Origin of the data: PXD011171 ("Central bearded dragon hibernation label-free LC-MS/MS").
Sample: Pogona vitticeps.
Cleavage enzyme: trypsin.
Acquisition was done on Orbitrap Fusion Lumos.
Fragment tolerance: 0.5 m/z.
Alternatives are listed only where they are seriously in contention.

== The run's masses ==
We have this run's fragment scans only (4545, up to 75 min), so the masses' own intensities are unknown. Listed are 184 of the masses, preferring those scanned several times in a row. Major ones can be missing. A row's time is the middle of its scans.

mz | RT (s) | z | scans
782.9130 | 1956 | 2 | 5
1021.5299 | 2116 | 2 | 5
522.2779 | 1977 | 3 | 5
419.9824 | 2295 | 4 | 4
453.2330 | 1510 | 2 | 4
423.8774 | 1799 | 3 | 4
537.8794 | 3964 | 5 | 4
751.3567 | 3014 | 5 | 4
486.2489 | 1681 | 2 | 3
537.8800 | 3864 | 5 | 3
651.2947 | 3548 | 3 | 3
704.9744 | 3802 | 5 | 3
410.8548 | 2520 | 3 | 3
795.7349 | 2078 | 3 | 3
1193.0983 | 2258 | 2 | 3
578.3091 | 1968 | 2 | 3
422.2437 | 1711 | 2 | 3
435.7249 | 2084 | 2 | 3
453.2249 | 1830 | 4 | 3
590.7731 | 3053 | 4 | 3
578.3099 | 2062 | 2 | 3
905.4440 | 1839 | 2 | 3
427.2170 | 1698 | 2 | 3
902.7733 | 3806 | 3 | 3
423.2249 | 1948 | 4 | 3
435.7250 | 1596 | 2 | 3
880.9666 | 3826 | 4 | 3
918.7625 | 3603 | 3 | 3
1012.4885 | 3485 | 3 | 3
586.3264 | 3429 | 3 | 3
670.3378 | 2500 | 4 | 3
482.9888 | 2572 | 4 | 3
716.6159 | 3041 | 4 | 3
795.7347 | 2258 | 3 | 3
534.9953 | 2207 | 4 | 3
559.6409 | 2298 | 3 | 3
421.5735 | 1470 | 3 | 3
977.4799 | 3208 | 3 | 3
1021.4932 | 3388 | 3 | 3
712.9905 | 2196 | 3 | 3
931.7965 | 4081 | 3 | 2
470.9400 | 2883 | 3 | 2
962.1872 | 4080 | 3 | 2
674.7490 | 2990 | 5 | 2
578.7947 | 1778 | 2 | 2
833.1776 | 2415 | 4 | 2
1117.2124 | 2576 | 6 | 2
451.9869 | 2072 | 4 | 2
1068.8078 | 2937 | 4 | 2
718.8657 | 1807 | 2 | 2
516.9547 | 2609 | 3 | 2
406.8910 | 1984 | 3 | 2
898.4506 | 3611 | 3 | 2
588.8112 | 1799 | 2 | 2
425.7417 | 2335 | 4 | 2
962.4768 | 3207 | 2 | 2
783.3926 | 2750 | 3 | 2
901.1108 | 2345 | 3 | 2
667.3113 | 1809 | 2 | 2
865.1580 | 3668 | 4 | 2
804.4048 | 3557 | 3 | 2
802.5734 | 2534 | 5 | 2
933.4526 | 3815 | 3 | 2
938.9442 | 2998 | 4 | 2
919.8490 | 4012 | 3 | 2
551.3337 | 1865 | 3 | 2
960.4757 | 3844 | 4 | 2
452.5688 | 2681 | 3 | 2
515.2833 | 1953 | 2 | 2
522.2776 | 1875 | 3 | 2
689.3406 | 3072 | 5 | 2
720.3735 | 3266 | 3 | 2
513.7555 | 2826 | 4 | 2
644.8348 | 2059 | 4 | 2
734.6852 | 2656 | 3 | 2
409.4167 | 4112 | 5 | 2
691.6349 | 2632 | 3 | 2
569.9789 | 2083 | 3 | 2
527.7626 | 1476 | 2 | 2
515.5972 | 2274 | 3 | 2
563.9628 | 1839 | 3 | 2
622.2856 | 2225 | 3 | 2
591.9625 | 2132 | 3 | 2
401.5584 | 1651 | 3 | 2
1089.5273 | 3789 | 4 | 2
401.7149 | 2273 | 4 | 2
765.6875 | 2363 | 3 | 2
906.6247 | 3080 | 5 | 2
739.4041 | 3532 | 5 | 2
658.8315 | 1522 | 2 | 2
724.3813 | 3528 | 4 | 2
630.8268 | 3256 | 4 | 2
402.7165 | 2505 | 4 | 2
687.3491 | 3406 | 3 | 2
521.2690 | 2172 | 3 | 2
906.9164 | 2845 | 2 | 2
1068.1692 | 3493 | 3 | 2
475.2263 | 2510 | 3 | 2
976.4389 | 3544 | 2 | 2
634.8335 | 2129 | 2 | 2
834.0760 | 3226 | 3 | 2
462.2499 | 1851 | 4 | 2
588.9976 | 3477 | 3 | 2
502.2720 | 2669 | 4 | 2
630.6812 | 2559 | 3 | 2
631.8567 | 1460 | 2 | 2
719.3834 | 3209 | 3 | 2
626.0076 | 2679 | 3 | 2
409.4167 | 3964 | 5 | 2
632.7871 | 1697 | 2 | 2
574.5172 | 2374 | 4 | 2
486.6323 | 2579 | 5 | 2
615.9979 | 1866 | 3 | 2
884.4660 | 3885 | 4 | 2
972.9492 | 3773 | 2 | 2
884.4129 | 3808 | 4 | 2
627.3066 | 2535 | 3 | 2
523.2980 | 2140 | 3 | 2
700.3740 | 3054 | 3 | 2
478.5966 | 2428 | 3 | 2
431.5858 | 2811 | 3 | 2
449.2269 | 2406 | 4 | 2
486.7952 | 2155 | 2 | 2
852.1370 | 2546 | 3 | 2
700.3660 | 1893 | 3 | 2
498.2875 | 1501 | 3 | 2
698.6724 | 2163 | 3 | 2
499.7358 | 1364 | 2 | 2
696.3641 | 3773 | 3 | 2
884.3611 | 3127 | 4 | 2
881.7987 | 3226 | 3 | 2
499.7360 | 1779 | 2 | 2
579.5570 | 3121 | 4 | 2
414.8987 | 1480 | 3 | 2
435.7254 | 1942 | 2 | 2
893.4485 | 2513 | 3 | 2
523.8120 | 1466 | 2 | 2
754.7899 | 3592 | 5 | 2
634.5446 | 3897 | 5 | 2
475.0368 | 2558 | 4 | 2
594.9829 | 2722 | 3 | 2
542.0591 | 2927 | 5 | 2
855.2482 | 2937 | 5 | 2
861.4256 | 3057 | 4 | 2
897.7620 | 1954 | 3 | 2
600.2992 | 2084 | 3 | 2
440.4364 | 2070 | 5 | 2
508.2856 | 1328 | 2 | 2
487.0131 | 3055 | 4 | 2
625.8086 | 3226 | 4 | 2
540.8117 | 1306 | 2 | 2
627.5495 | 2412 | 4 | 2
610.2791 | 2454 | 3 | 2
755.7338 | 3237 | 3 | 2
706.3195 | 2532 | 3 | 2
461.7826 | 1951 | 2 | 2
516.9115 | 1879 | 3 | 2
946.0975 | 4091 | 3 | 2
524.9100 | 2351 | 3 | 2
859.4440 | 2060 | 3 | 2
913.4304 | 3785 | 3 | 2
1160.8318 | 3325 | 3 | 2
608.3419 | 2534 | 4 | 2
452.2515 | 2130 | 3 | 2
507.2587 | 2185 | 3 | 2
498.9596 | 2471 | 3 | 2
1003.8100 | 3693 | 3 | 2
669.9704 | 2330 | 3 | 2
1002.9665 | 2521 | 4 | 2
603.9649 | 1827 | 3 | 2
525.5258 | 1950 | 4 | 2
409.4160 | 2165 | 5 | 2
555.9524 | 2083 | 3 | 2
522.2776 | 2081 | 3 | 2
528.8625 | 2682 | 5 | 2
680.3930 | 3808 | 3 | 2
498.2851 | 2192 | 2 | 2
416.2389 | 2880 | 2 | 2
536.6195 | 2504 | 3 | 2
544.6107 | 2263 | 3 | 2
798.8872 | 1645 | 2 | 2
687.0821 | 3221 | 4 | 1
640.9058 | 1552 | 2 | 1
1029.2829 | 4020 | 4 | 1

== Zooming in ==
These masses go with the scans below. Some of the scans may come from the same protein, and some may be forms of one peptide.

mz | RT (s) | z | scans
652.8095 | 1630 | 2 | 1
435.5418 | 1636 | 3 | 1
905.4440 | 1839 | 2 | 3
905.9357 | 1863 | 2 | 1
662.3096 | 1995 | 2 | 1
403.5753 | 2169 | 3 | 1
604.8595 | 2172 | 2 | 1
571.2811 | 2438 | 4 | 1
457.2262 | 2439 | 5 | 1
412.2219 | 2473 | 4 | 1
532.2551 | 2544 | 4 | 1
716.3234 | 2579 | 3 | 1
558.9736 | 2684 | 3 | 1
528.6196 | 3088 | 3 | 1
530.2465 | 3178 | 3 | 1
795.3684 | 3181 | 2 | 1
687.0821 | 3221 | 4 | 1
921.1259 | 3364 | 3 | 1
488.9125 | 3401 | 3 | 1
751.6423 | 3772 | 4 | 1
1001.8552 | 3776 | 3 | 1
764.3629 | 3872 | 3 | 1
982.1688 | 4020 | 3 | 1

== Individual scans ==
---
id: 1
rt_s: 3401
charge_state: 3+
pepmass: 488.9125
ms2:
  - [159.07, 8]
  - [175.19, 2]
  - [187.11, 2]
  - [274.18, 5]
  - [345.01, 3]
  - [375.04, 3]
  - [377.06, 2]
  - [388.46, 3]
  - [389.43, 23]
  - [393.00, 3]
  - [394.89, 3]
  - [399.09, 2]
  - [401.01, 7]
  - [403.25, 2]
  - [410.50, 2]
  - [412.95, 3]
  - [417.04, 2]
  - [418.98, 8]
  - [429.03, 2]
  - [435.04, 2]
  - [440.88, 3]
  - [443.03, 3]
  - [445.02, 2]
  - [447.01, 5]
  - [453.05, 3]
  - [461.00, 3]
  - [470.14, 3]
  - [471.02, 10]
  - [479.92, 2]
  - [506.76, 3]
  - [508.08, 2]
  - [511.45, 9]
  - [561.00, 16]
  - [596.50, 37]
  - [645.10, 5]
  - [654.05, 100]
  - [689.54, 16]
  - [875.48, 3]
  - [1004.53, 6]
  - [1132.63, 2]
Potential peptides:
  SADAVEDLRWFR [0.99]
From: Protein kinase C and casein kinase substrate in neurons protein 2 isoform X1 (PACSIN2, A0A6J0UY81)
Fragment ions:
mz,ion
175.19,y_1
274.18,b_3
389.43,y_5²⁺
447.01,y_6²⁺
508.08,y_3
511.45,y_7²⁺
561.00,y_8²⁺
596.50,y_9²⁺
654.05,y_10²⁺
689.54,y_11²⁺
875.48,y_6-NH3
1004.53,y_7-NH3

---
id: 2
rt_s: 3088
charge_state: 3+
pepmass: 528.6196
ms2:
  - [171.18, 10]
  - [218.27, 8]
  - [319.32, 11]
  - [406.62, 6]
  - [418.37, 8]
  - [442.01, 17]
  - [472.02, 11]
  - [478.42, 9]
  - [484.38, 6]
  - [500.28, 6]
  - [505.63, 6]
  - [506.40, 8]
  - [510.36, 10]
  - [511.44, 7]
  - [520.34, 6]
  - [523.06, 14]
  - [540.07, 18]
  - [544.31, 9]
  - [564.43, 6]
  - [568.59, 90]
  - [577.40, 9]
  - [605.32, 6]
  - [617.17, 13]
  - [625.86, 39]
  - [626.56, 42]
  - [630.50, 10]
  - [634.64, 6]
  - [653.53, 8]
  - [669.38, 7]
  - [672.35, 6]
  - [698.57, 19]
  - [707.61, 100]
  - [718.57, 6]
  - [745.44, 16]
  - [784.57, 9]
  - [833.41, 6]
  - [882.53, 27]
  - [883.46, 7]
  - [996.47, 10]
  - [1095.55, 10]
Potential peptides:
  GLYDGPVHDVIVTAK [0.99]
From: Dihydropyrimidinase-related protein 4 isoform X1 (DPYSL4, A0ABM5G1G1)
Fragment ions:
mz,ion
171.18,b_2
218.27,y_2
319.32,y_3
418.37,y_4
442.01,y_8²⁺
472.02,y_13³⁺
506.40,b_5
523.06,p-H2O³⁺
540.07,y_10²⁺
568.59,y_11²⁺
625.86,y_12²⁺
630.50,y_6
698.57,y_13-H2O²⁺
707.61,y_13²⁺
745.44,y_7
882.53,y_8
883.46,y_8 13C

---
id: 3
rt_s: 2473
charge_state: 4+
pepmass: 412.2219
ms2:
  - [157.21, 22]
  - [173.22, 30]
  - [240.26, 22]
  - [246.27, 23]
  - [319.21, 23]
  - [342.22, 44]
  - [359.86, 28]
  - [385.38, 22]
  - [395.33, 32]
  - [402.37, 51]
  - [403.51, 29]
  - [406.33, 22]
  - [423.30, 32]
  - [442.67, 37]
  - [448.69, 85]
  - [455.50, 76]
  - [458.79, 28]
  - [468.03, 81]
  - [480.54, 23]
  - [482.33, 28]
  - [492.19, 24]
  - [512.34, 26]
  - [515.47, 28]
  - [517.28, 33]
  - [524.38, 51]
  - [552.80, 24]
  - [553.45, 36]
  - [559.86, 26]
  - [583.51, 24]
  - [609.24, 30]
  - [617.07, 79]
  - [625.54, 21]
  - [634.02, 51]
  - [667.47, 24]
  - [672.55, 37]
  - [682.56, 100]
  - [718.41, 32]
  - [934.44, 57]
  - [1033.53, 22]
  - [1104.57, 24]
Potential peptides: unknown

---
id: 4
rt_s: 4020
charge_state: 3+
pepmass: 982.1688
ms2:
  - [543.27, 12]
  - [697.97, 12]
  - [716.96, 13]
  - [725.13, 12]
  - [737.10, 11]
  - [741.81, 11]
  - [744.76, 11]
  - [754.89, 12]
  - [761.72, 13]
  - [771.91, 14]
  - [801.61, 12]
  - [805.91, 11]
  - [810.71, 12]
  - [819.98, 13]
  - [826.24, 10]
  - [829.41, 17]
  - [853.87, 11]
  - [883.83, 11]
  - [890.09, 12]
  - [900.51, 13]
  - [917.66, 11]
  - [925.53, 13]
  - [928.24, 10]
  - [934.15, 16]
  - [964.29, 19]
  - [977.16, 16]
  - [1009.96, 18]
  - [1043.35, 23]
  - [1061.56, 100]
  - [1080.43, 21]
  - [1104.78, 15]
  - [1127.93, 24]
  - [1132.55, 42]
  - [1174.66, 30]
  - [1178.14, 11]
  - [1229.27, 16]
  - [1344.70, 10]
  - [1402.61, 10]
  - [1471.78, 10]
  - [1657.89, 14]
Potential peptides:
  MTMADIERIAPLEEGILPYNLAEAQR [0.90]
From: Electrogenic aspartate/glutamate antiporter SLC25A13, mitochondrial isoform X1 (SLC25A13, A0ABM5GNS2)
Fragment ions:
mz,ion
761.72,y_20³⁺
829.41,b_15²⁺
1061.56,y_9 or b_9
1132.55,b_10
1174.66,y_10
1344.70,y_12
1471.78,b_13
1657.89,b_15

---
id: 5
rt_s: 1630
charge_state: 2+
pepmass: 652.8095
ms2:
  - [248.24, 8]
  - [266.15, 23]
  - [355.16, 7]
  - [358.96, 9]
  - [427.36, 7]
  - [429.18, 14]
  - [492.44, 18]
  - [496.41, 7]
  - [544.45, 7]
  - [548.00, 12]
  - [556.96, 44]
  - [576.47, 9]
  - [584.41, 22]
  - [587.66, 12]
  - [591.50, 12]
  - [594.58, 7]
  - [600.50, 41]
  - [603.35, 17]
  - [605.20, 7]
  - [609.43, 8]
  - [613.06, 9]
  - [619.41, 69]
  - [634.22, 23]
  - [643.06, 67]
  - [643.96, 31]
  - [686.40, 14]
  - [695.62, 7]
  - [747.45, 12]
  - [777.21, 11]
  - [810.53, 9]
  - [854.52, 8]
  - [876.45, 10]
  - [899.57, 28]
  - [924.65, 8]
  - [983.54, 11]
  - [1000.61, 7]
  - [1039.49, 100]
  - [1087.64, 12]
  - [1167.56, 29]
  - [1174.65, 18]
Potential peptides:
  HKYEKPAEESS [0.99]
From: Complex III subunit 9 (UQCR10, A0A6J0UBC0)
Fragment ions:
mz,ion
248.24,b_2-H2O
266.15,b_2
429.18,b_3
492.44,b_8²⁺
556.96,b_9²⁺
584.41,y_10²⁺
600.50,b_10²⁺
619.41,y_6
686.40,b_5
747.45,y_7
854.52,b_7
876.45,y_8
983.54,b_8
1039.49,y_9
1167.56,y_10

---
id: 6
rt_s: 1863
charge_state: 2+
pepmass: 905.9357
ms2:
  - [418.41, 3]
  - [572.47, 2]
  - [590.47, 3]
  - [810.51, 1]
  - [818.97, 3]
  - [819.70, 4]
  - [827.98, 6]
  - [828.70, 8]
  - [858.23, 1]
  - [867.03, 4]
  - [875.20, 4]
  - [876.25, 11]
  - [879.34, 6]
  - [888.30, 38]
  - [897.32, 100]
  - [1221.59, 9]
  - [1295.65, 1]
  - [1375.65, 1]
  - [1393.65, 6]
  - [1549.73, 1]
Potential peptides:
  SRTASLSSATSGDGN[Deamidated]RSR [0.60]
From: Protein NDRG2 (NDRG2, A0A6J0UQN3), if the peptide is right
Fragment ions:
mz,ion
418.41,y_3
590.47,y_5
818.97,b_17²⁺
897.32,p-H2O²⁺
1221.59,b_13
1375.65,b_15-H2O
1393.65,b_15

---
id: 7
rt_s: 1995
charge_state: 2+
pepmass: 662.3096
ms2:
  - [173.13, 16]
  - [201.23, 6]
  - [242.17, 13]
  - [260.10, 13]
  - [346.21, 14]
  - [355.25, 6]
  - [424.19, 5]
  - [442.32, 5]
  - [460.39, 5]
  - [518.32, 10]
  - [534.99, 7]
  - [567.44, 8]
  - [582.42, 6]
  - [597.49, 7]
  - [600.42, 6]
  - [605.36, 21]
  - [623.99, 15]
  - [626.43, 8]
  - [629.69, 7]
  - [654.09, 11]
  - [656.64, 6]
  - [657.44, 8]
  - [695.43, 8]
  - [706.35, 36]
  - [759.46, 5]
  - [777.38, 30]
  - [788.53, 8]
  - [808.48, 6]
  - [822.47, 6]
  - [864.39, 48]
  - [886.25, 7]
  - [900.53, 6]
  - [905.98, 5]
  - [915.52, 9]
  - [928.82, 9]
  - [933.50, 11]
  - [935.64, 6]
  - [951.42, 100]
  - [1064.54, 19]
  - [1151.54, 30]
Potential peptides:
  TASLSSATSGDGNR [0.99]
From: Protein NDRG2 (NDRG2, A0A6J0UQN3)
Fragment ions:
mz,ion
173.13,b_2
242.17,b_3-H2O
260.10,b_3
346.21,y_3
355.25,b_4-H2O
442.32,b_5-H2O
460.39,b_5
518.32,y_5
567.44,y_12-H2O²⁺
600.42,b_7-H2O
605.36,y_6
654.09,p-NH3²⁺
706.35,y_7
759.46,y_8-H2O
777.38,y_8
788.53,b_9-H2O
864.39,y_9
933.50,y_10-H2O
951.42,y_10
1064.54,y_11
1151.54,y_12

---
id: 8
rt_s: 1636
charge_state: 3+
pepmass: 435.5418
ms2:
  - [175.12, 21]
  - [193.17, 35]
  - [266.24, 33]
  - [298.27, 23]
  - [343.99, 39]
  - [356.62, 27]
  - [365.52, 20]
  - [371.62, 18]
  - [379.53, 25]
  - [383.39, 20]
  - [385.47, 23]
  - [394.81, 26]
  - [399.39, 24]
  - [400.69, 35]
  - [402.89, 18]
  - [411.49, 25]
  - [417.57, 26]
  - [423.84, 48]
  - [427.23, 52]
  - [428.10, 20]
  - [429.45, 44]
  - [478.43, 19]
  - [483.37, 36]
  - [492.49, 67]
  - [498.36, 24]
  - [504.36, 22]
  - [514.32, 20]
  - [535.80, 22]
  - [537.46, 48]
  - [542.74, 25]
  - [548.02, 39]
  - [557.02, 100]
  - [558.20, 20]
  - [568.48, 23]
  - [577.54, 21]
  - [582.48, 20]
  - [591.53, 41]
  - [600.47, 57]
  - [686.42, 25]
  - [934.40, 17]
The same neutral mass as scan 5, at another charge and at about the same time. Shared peaks include scan 5's b_2, b_5, b_8²⁺, b_9²⁺ and b_10²⁺.
Potential peptides:
  HKYEKPAEESS [0.99]
From: Complex III subunit 9 (UQCR10, A0A6J0UBC0)
Fragment ions:
mz,ion
175.12,y_2-H2O
193.17,y_2
266.24,b_2
343.99,b_5²⁺
383.39,b_6-H2O²⁺
400.69,b_10³⁺
483.37,b_8-H2O²⁺
492.49,b_8²⁺
548.02,b_9-H2O²⁺
557.02,b_9²⁺
591.53,b_10-H2O²⁺
600.47,b_10²⁺
686.42,b_5

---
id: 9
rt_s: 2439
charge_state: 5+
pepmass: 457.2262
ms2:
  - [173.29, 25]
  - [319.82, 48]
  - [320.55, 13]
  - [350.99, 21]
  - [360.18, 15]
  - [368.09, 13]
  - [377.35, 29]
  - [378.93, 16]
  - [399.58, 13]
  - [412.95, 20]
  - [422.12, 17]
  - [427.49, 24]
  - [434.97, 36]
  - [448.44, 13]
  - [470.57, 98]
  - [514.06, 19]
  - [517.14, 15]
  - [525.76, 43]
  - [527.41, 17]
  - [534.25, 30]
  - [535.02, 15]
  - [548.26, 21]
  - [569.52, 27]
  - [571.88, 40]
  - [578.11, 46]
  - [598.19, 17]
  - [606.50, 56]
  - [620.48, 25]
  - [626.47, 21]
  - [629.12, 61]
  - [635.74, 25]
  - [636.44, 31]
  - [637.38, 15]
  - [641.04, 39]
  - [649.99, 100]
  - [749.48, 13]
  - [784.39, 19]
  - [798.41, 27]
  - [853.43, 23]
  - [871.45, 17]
Potential peptides:
  NLHQSGFSLSGSQADDHVARR [0.99]
From: Dihydropyrimidinase-related protein 4 isoform X1 (DPYSL4, A0ABM5G1G1)
Fragment ions:
mz,ion
377.35,y_6²⁺
434.97,y_7²⁺
527.41,b_10-H2O²⁺
534.25,y_9²⁺
578.11,y_10²⁺
606.50,y_11²⁺
649.99,y_12²⁺
784.39,b_7
853.43,b_8-H2O
871.45,b_8

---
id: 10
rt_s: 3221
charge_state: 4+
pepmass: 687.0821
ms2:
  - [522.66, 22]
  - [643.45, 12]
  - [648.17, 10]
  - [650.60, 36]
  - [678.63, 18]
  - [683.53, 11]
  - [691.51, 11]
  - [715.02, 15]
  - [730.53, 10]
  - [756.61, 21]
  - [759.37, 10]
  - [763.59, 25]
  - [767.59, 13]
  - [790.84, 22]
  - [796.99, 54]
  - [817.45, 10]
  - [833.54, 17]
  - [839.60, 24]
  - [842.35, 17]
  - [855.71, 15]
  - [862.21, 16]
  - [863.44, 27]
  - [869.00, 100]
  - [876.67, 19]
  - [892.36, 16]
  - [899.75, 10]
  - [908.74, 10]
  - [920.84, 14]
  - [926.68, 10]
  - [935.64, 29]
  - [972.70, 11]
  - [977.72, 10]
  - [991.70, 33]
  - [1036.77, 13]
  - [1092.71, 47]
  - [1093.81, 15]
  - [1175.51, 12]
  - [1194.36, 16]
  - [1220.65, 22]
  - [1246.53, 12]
Potential peptides:
  AASESLDQEDRDAHQTDIIQYIAR [0.99]
From: Voltage-dependent calcium channel beta subunit-associated regulatory protein (CBARP, A0ABM5EMC3)
Fragment ions:
mz,ion
650.60,y_5
715.02,y_12²⁺
763.59,y_6
876.67,y_7
926.68,b_17-H2O²⁺
935.64,b_17²⁺
972.70,y_16²⁺
991.70,y_8
1036.77,y_17²⁺
1092.71,y_9
1093.81,y_9 13C
1194.36,y_20²⁺ or b_21²⁺
1220.65,y_10

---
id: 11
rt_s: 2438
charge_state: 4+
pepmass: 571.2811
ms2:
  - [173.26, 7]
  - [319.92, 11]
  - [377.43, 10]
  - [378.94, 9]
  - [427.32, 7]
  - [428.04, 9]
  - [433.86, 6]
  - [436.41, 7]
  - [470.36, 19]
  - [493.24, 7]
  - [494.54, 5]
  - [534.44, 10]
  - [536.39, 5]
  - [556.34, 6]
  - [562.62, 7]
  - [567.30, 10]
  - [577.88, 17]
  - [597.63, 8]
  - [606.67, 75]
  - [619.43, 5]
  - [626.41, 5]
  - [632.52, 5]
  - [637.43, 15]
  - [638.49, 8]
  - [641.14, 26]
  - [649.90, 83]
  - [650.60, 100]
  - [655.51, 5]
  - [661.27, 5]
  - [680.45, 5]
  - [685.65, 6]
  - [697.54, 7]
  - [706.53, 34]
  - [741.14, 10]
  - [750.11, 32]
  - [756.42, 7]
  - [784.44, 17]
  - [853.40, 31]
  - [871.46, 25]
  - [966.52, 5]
Same neutral mass as scan 9, in a different charge state and at about the same time. The peaks in common include scan 9's b_7, b_8, y_6²⁺, y_9²⁺, y_10²⁺, y_11²⁺ and y_12²⁺.
Potential peptides:
  NLHQSGFSLSGSQADDHVARR [0.99]
From: Dihydropyrimidinase-related protein 4 isoform X1 (DPYSL4, A0ABM5G1G1)
Fragment ions:
mz,ion
319.92,y_5²⁺
377.43,y_6²⁺
436.41,b_8²⁺
470.36,y_8²⁺
493.24,b_4
534.44,y_9²⁺
536.39,b_10²⁺
577.88,y_10²⁺
597.63,y_17³⁺ or y_11-H2O²⁺
606.67,y_11²⁺
619.43,b_6-H2O
637.43,b_6
638.49,y_5
649.90,y_12²⁺
706.53,y_13²⁺
741.14,y_14-H2O²⁺
750.11,y_14²⁺
784.44,b_7
853.40,b_8-H2O
871.46,b_8
966.52,b_9-H2O

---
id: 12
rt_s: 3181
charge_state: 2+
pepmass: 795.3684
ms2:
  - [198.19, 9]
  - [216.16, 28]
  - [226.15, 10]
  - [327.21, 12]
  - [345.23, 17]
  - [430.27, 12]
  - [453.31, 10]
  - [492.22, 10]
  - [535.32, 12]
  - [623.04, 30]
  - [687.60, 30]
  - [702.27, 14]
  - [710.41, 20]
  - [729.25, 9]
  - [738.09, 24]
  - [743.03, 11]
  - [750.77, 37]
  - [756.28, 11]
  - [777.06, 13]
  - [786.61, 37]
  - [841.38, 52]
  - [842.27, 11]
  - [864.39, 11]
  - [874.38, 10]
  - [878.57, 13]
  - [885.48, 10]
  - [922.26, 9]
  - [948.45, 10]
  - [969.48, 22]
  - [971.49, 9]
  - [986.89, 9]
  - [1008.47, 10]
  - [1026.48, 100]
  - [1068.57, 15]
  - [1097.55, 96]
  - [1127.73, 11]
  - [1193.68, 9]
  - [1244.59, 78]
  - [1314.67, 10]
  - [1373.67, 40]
Potential peptides:
  NTEFAGKMQEFMR selected as M+1 [0.99]
From: Calretinin (CALB2, A0ABM5EUE4)
Fragment ions:
mz,ion
198.19,b_2-H2O
216.16,b_2
327.21,b_3-H2O
345.23,b_3
453.31,y_3
492.22,b_4
535.32,a_5
623.04,y_10²⁺
687.60,y_11²⁺
710.41,y_5
738.09,y_12²⁺
841.38,y_6
842.27,y_6 13C
969.48,y_7
1008.47,y_8-H2O
1026.48,y_8
1097.55,y_9
1244.59,y_10
1373.67,y_11

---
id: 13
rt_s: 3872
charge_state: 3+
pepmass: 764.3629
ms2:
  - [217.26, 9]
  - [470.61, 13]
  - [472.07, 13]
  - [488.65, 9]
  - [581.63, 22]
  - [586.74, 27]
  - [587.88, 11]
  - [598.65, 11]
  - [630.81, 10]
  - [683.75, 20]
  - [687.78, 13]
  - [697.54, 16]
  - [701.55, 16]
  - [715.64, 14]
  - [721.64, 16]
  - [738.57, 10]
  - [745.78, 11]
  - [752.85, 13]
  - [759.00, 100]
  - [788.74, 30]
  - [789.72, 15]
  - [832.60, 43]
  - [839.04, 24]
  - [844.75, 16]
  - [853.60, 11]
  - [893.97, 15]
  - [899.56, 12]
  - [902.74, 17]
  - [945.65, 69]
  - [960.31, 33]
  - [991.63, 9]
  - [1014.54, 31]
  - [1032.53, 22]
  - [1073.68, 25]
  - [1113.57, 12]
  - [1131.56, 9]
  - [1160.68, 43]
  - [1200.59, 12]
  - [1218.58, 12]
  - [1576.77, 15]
Potential peptides:
  EDKDQVSDDVSKLMDYYLK [0.99]
From: Secretogranin-2 (SCG2, A0A6J0TRH9)
Fragment ions:
mz,ion
217.26,a_2
630.81,y_10²⁺
697.54,b_6-H2O
701.55,y_5
721.64,b_13-H2O²⁺ or y_18³⁺
745.78,y_12²⁺
788.74,y_13²⁺
832.60,y_6
844.75,b_15-H2O²⁺
853.60,b_15²⁺
899.56,b_8-H2O
902.74,y_15²⁺
945.65,y_7
960.31,y_16²⁺
1014.54,b_9-H2O
1032.53,b_9
1073.68,y_8
1113.57,b_10-H2O
1131.56,b_10
1160.68,y_9
1200.59,b_11-H2O
1218.58,b_11
1576.77,y_13

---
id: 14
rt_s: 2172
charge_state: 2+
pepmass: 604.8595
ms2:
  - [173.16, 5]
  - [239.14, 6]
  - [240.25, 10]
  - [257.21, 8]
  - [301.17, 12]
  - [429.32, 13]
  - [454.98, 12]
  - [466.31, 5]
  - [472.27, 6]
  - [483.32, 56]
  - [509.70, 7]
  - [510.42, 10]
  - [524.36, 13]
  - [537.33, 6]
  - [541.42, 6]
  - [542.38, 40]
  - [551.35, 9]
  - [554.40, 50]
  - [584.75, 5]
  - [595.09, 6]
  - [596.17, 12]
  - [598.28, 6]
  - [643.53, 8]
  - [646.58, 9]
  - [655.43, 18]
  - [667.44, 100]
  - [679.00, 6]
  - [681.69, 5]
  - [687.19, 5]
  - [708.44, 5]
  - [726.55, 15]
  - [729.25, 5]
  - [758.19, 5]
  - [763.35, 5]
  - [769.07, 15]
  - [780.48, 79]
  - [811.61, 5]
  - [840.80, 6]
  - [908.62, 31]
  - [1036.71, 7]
Potential peptides:
  TAQKIIAPPGGR [0.99]
From: Dihydropyrimidinase-related protein 4 isoform X1 (DPYSL4, A0ABM5G1G1)
Fragment ions:
mz,ion
173.16,b_2
301.17,b_3
429.32,b_4
454.98,y_9²⁺
466.31,y_5-NH3
483.32,y_5
524.36,b_5-H2O
537.33,y_6-NH3
542.38,b_5
554.40,y_6
596.17,p-H2O²⁺
655.43,b_6
667.44,y_7
708.44,b_7-H2O
726.55,b_7
780.48,y_8
908.62,y_9
1036.71,y_10

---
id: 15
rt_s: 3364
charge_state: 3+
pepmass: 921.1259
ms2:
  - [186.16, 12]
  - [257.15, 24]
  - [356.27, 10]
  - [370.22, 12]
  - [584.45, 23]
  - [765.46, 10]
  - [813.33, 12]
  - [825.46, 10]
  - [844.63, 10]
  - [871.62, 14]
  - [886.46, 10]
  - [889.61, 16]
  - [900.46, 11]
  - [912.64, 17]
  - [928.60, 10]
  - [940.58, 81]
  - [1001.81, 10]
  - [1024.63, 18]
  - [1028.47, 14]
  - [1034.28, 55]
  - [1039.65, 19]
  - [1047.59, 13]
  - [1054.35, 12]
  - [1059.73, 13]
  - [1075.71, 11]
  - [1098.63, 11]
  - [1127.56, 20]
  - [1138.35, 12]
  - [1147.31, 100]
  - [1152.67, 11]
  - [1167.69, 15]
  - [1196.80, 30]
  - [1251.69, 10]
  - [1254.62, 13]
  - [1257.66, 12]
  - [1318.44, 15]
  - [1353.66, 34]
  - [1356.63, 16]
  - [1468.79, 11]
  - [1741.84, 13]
Potential peptides:
  GQAIVPEPLDTGDDWQVPC[Carbamidomethyl]VPKSPR [0.99]
From: cGMP-dependent protein kinase (LOC110087006, A0A6J0V0B3)
Fragment ions:
mz,ion
186.16,b_2
257.15,b_3
370.22,b_4
584.45,y_5
765.46,y_20³⁺
825.46,y_7-H2O
871.62,y_15²⁺
940.58,y_8
1034.28,y_18²⁺
1039.65,y_9
1098.63,y_19²⁺
1138.35,b_21²⁺ or y_20-H2O²⁺
1147.31,y_20²⁺
1167.69,y_10
1196.80,y_21²⁺
1353.66,y_11
1468.79,y_12
1741.84,y_15

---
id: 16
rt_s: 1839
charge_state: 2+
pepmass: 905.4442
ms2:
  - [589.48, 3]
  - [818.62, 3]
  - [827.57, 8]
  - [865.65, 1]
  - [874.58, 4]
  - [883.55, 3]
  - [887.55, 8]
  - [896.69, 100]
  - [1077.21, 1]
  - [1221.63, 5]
Potential peptides:
  SRTASLSSATSGDGNRSR [0.60]
From: Protein NDRG2 (NDRG2, A0A6J0UQN3), if the peptide is right
Fragment ions:
mz,ion
589.48,y_5
818.62,b_17²⁺
896.69,p-H2O²⁺
1221.63,b_13

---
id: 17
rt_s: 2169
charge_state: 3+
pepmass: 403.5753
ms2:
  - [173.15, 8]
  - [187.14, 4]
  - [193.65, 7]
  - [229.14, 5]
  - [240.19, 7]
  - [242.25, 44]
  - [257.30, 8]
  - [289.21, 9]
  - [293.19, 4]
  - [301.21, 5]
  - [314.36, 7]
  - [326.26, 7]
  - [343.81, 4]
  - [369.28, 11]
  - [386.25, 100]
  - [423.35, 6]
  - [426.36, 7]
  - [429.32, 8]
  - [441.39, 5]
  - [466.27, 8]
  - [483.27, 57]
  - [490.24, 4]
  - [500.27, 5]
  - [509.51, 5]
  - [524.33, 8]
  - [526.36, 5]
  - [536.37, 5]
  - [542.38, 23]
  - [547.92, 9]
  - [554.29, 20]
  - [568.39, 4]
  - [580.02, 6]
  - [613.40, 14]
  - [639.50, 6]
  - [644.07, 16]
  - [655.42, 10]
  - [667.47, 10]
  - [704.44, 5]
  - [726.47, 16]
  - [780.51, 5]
The same neutral mass as scan 14, at another charge and at about the same time. Recurring here: scan 14's b_4, b_5, b_6, b_7, y_5, y_6, y_7 and y_8.
Potential peptides:
  TAQKIIAPPGGR [0.99]
From: Dihydropyrimidinase-related protein 4 isoform X1 (DPYSL4, A0ABM5G1G1)
Fragment ions:
mz,ion
173.15,b_2
193.65,y_4²⁺
242.25,y_5²⁺
289.21,y_3
301.21,b_3
369.28,y_4-NH3
386.25,y_4
429.32,b_4
466.27,y_5-NH3
483.27,y_5
524.33,b_5-H2O
542.38,b_5
554.29,y_6
655.42,b_6
667.47,y_7
726.47,b_7
780.51,y_8

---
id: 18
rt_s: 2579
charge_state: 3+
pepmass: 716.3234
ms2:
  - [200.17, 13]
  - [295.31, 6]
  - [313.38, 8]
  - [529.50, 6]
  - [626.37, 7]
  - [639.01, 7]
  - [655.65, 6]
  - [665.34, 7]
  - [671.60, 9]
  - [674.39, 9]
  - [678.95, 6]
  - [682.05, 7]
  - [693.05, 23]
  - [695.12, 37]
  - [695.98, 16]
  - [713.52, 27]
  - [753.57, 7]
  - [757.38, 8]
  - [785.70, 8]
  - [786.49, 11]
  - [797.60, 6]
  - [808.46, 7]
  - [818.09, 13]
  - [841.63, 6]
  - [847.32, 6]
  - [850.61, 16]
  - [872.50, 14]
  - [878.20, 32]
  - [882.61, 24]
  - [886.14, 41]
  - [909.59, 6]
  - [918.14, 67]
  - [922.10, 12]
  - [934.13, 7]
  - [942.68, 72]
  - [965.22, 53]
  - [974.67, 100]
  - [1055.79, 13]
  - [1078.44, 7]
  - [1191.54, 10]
Potential peptides:
  AKLAEQAERYDDMATC[Carbamidomethyl]M[Oxidation]K [0.80]
  AKLAEQAERYDDM[Oxidation]ATC[Carbamidomethyl]MK [0.20]
The doubt is over which residue is modified.
From: 14-3-3 protein theta (YWHAQ, A0ABM5GIT4)
Fragment ions for the first candidate:
mz,ion
200.17,b_2
295.31,b_3-H2O
313.38,b_3
626.37,y_5
693.05,y_17³⁺
757.38,y_6
818.09,y_13²⁺
841.63,b_8
847.32,b_15²⁺
872.50,y_7
882.61,y_14²⁺
918.14,y_15²⁺
974.67,y_16²⁺

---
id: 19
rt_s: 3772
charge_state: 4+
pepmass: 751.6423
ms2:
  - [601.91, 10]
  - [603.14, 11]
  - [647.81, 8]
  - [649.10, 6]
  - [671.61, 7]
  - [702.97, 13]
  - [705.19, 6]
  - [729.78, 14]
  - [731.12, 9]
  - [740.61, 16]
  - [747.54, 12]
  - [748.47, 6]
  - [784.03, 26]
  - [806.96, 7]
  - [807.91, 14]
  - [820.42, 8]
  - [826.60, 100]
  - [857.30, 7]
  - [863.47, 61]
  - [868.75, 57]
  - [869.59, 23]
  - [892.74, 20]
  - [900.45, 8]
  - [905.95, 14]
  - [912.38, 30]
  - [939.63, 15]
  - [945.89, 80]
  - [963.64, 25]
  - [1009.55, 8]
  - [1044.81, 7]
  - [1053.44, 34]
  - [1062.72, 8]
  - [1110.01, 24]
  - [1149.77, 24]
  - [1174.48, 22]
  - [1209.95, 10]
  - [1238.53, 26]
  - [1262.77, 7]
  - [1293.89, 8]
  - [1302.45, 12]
Potential peptides:
  AVTEQGAELSNEERNLLSVAYKNVVGGR [0.99]
From: 14-3-3 protein theta (YWHAQ, A0ABM5GIT4)
Fragment ions:
mz,ion
729.78,y_7
747.54,p-H2O⁴⁺
868.75,y_24³⁺
892.74,y_8
963.64,y_9
1009.55,y_18²⁺
1053.44,y_19²⁺
1062.72,y_10
1110.01,y_20²⁺
1149.77,y_11
1174.48,y_21²⁺
1209.95,y_22²⁺
1238.53,y_23²⁺
1262.77,y_12
1302.45,y_24²⁺

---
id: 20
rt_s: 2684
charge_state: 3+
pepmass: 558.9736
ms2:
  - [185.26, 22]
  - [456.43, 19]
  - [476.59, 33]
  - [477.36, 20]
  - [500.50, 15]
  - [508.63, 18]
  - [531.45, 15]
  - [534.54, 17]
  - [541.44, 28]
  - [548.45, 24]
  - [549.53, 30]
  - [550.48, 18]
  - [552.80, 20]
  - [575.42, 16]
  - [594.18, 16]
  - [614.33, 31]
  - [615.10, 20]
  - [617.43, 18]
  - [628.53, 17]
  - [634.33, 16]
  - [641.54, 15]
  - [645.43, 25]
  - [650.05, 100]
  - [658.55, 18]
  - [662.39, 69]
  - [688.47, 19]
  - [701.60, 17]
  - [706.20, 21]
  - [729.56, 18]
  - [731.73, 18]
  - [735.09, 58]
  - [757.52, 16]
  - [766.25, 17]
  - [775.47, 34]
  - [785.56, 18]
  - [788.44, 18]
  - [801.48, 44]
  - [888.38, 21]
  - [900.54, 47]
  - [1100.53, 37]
Potential peptides:
  VLAKYPEVINTDQGK [0.99]
From: Secretogranin-2 (SCG2, A0A6J0TRH9)
Fragment ions:
mz,ion
185.26,a_2
548.45,y_5
575.42,b_5
662.39,y_6
731.73,y_13²⁺
775.47,y_7
788.44,y_14²⁺
801.48,b_7
900.54,b_8
1100.53,y_10

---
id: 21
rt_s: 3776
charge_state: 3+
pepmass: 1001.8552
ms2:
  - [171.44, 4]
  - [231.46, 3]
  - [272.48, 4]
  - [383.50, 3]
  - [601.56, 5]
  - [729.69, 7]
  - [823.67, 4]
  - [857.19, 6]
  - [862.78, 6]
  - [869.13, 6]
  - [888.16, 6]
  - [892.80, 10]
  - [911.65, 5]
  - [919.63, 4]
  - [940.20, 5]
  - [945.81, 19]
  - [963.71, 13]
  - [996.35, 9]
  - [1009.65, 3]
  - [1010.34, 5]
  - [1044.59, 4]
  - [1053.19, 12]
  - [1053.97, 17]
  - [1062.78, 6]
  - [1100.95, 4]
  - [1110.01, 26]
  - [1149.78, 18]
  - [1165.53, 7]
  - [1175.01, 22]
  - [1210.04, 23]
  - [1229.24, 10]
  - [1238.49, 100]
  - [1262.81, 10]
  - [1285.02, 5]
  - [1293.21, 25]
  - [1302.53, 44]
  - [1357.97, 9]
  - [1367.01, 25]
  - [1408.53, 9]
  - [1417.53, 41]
The same neutral mass as scan 19, at another charge and at about the same time. Shared peaks include that scan's y_11, y_12, y_18²⁺, y_19²⁺, y_20²⁺, y_22²⁺, y_23²⁺ and y_24²⁺.
Potential peptides:
  AVTEQGAELSNEERNLLSVAYKNVVGGR [0.99]
From: 14-3-3 protein theta (YWHAQ, A0ABM5GIT4)
Fragment ions:
mz,ion
171.44,b_2
272.48,b_3
383.50,b_4-H2O
601.56,y_6
729.69,y_7
823.67,y_15²⁺
888.16,y_16²⁺
892.80,y_8
911.65,y_25³⁺
963.71,y_9
1009.65,y_18²⁺
1053.19,y_19²⁺
1062.78,y_10
1110.01,y_20²⁺
1149.78,y_11
1210.04,y_22²⁺
1229.24,y_23-H2O²⁺
1238.49,y_23²⁺
1262.81,y_12
1293.21,y_24-H2O²⁺
1302.53,y_24²⁺
1357.97,y_13-H2O or y_25-H2O²⁺
1367.01,y_25²⁺
1408.53,y_26-H2O²⁺
1417.53,y_26²⁺

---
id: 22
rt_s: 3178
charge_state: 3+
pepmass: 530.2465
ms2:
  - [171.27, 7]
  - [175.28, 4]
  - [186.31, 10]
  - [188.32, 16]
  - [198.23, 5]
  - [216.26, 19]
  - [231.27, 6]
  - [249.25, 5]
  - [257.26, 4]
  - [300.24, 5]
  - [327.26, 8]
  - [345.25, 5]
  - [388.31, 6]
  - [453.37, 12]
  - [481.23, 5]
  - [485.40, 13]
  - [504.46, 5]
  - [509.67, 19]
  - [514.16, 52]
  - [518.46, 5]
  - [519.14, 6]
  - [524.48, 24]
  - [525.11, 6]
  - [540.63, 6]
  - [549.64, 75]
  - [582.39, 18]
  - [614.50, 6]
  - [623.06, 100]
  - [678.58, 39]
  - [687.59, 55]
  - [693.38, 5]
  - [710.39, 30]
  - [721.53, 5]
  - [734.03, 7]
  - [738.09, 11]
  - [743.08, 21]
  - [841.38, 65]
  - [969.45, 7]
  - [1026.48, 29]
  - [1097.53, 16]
Potential peptides:
  NTEFAGKMQEFMR [0.99]
From: Calretinin (CALB2, A0ABM5EUE4)
Fragment ions:
mz,ion
175.28,y_1
198.23,b_2-H2O
216.26,b_2
327.26,b_3-H2O
345.25,b_3
453.37,y_3
485.40,y_7²⁺
504.46,b_9²⁺
514.16,y_8²⁺
524.48,p-H2O³⁺
549.64,y_9²⁺
582.39,y_4
623.06,y_10²⁺
678.58,y_11-H2O²⁺
687.59,y_11²⁺
693.38,y_5-NH3
710.39,y_5
738.09,y_12²⁺
841.38,y_6
969.45,y_7
1026.48,y_8
1097.53,y_9

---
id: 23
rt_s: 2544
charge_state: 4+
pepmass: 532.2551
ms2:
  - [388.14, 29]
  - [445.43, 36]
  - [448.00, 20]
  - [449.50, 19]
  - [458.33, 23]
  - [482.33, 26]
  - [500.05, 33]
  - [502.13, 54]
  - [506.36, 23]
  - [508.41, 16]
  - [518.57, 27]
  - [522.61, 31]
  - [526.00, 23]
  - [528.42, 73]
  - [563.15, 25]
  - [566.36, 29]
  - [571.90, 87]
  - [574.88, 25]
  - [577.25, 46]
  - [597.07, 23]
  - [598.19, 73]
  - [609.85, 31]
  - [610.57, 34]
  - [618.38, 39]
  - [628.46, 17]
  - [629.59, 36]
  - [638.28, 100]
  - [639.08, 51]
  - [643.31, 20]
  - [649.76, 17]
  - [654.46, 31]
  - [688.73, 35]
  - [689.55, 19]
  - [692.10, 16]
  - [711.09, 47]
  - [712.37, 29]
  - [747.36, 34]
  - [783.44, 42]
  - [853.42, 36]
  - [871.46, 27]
Compared with scan 9, the neutral mass is about 156.10 Da lighter. Shared peaks include scan 9's b_8. Shifted by that mass, divided by the ion's charge: that scan's y_11²⁺ to 528.42 (y_10²⁺ here), y_12²⁺ to 571.90 (y_11²⁺ here).
Potential peptides:
  NLHQSGFSLSGSQADDHVAR [0.90]
From: Dihydropyrimidinase-related protein 4 isoform X1 (DPYSL4, A0ABM5G1G1)
Fragment ions:
mz,ion
482.33,y_4
528.42,y_10²⁺
571.90,y_11²⁺
628.46,y_12²⁺
712.37,y_6
783.44,y_7
871.46,b_8

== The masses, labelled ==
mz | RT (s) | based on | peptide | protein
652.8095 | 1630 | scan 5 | HKYEKPAEESS | UQCR10
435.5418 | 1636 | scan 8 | HKYEKPAEESS | UQCR10
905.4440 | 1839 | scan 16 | SRTASLSSATSGDGNRSR (uncertain) | NDRG2, if the peptide is right
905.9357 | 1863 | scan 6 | SRTASLSSATSGDGN[Deamidated]RSR (uncertain) | NDRG2, if the peptide is right
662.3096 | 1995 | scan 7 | TASLSSATSGDGNR | NDRG2
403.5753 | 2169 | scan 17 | TAQKIIAPPGGR | DPYSL4
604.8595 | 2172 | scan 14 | TAQKIIAPPGGR | DPYSL4
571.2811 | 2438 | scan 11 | NLHQSGFSLSGSQADDHVARR | DPYSL4
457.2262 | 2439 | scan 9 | NLHQSGFSLSGSQADDHVARR | DPYSL4
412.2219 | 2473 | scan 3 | unknown | -
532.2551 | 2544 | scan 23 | NLHQSGFSLSGSQADDHVAR | DPYSL4
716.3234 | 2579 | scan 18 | AKLAEQAERYDDMATC[Carbamidomethyl]M[Oxidation]K (site uncertain) | YWHAQ
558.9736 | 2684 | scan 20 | VLAKYPEVINTDQGK | SCG2
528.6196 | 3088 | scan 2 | GLYDGPVHDVIVTAK | DPYSL4
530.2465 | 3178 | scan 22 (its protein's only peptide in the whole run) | NTEFAGKMQEFMR | CALB2 (rests on one peptide)
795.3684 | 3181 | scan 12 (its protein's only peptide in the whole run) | NTEFAGKMQEFMR selected as M+1 | CALB2 (rests on one peptide)
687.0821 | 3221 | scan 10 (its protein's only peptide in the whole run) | AASESLDQEDRDAHQTDIIQYIAR | CBARP (rests on one peptide)
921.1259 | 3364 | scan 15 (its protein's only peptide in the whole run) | GQAIVPEPLDTGDDWQVPC[Carbamidomethyl]VPKSPR | cGMP-dependent protein kinase (A0A6J0V0B3) (rests on one peptide)
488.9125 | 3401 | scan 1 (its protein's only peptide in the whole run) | SADAVEDLRWFR | PACSIN2 (rests on one peptide)
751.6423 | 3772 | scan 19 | AVTEQGAELSNEERNLLSVAYKNVVGGR | YWHAQ
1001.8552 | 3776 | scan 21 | AVTEQGAELSNEERNLLSVAYKNVVGGR | YWHAQ
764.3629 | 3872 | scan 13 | EDKDQVSDDVSKLMDYYLK | SCG2
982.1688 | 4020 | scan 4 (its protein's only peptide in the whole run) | MTMADIERIAPLEEGILPYNLAEAQR | SLC25A13 (rests on one peptide)

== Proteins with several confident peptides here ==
- Scans 2, 9, 11, 14, 17 and 23: 4 peptides of Dihydropyrimidinase-related protein 4 isoform X1 (DPYSL4, A0ABM5G1G1). These scans cover residues 612-626 and 650-682 of its 689 residues.
- Scans 13 and 20: 2 peptides of Secretogranin-2 (SCG2, A0A6J0TRH9). These scans cover residues 303-321 and 508-522 of its 613 residues.
- Scans 18, 19 and 21: 2 peptides of 14-3-3 protein theta (YWHAQ, A0ABM5GIT4). These scans cover residues 10-55 of its 245 residues.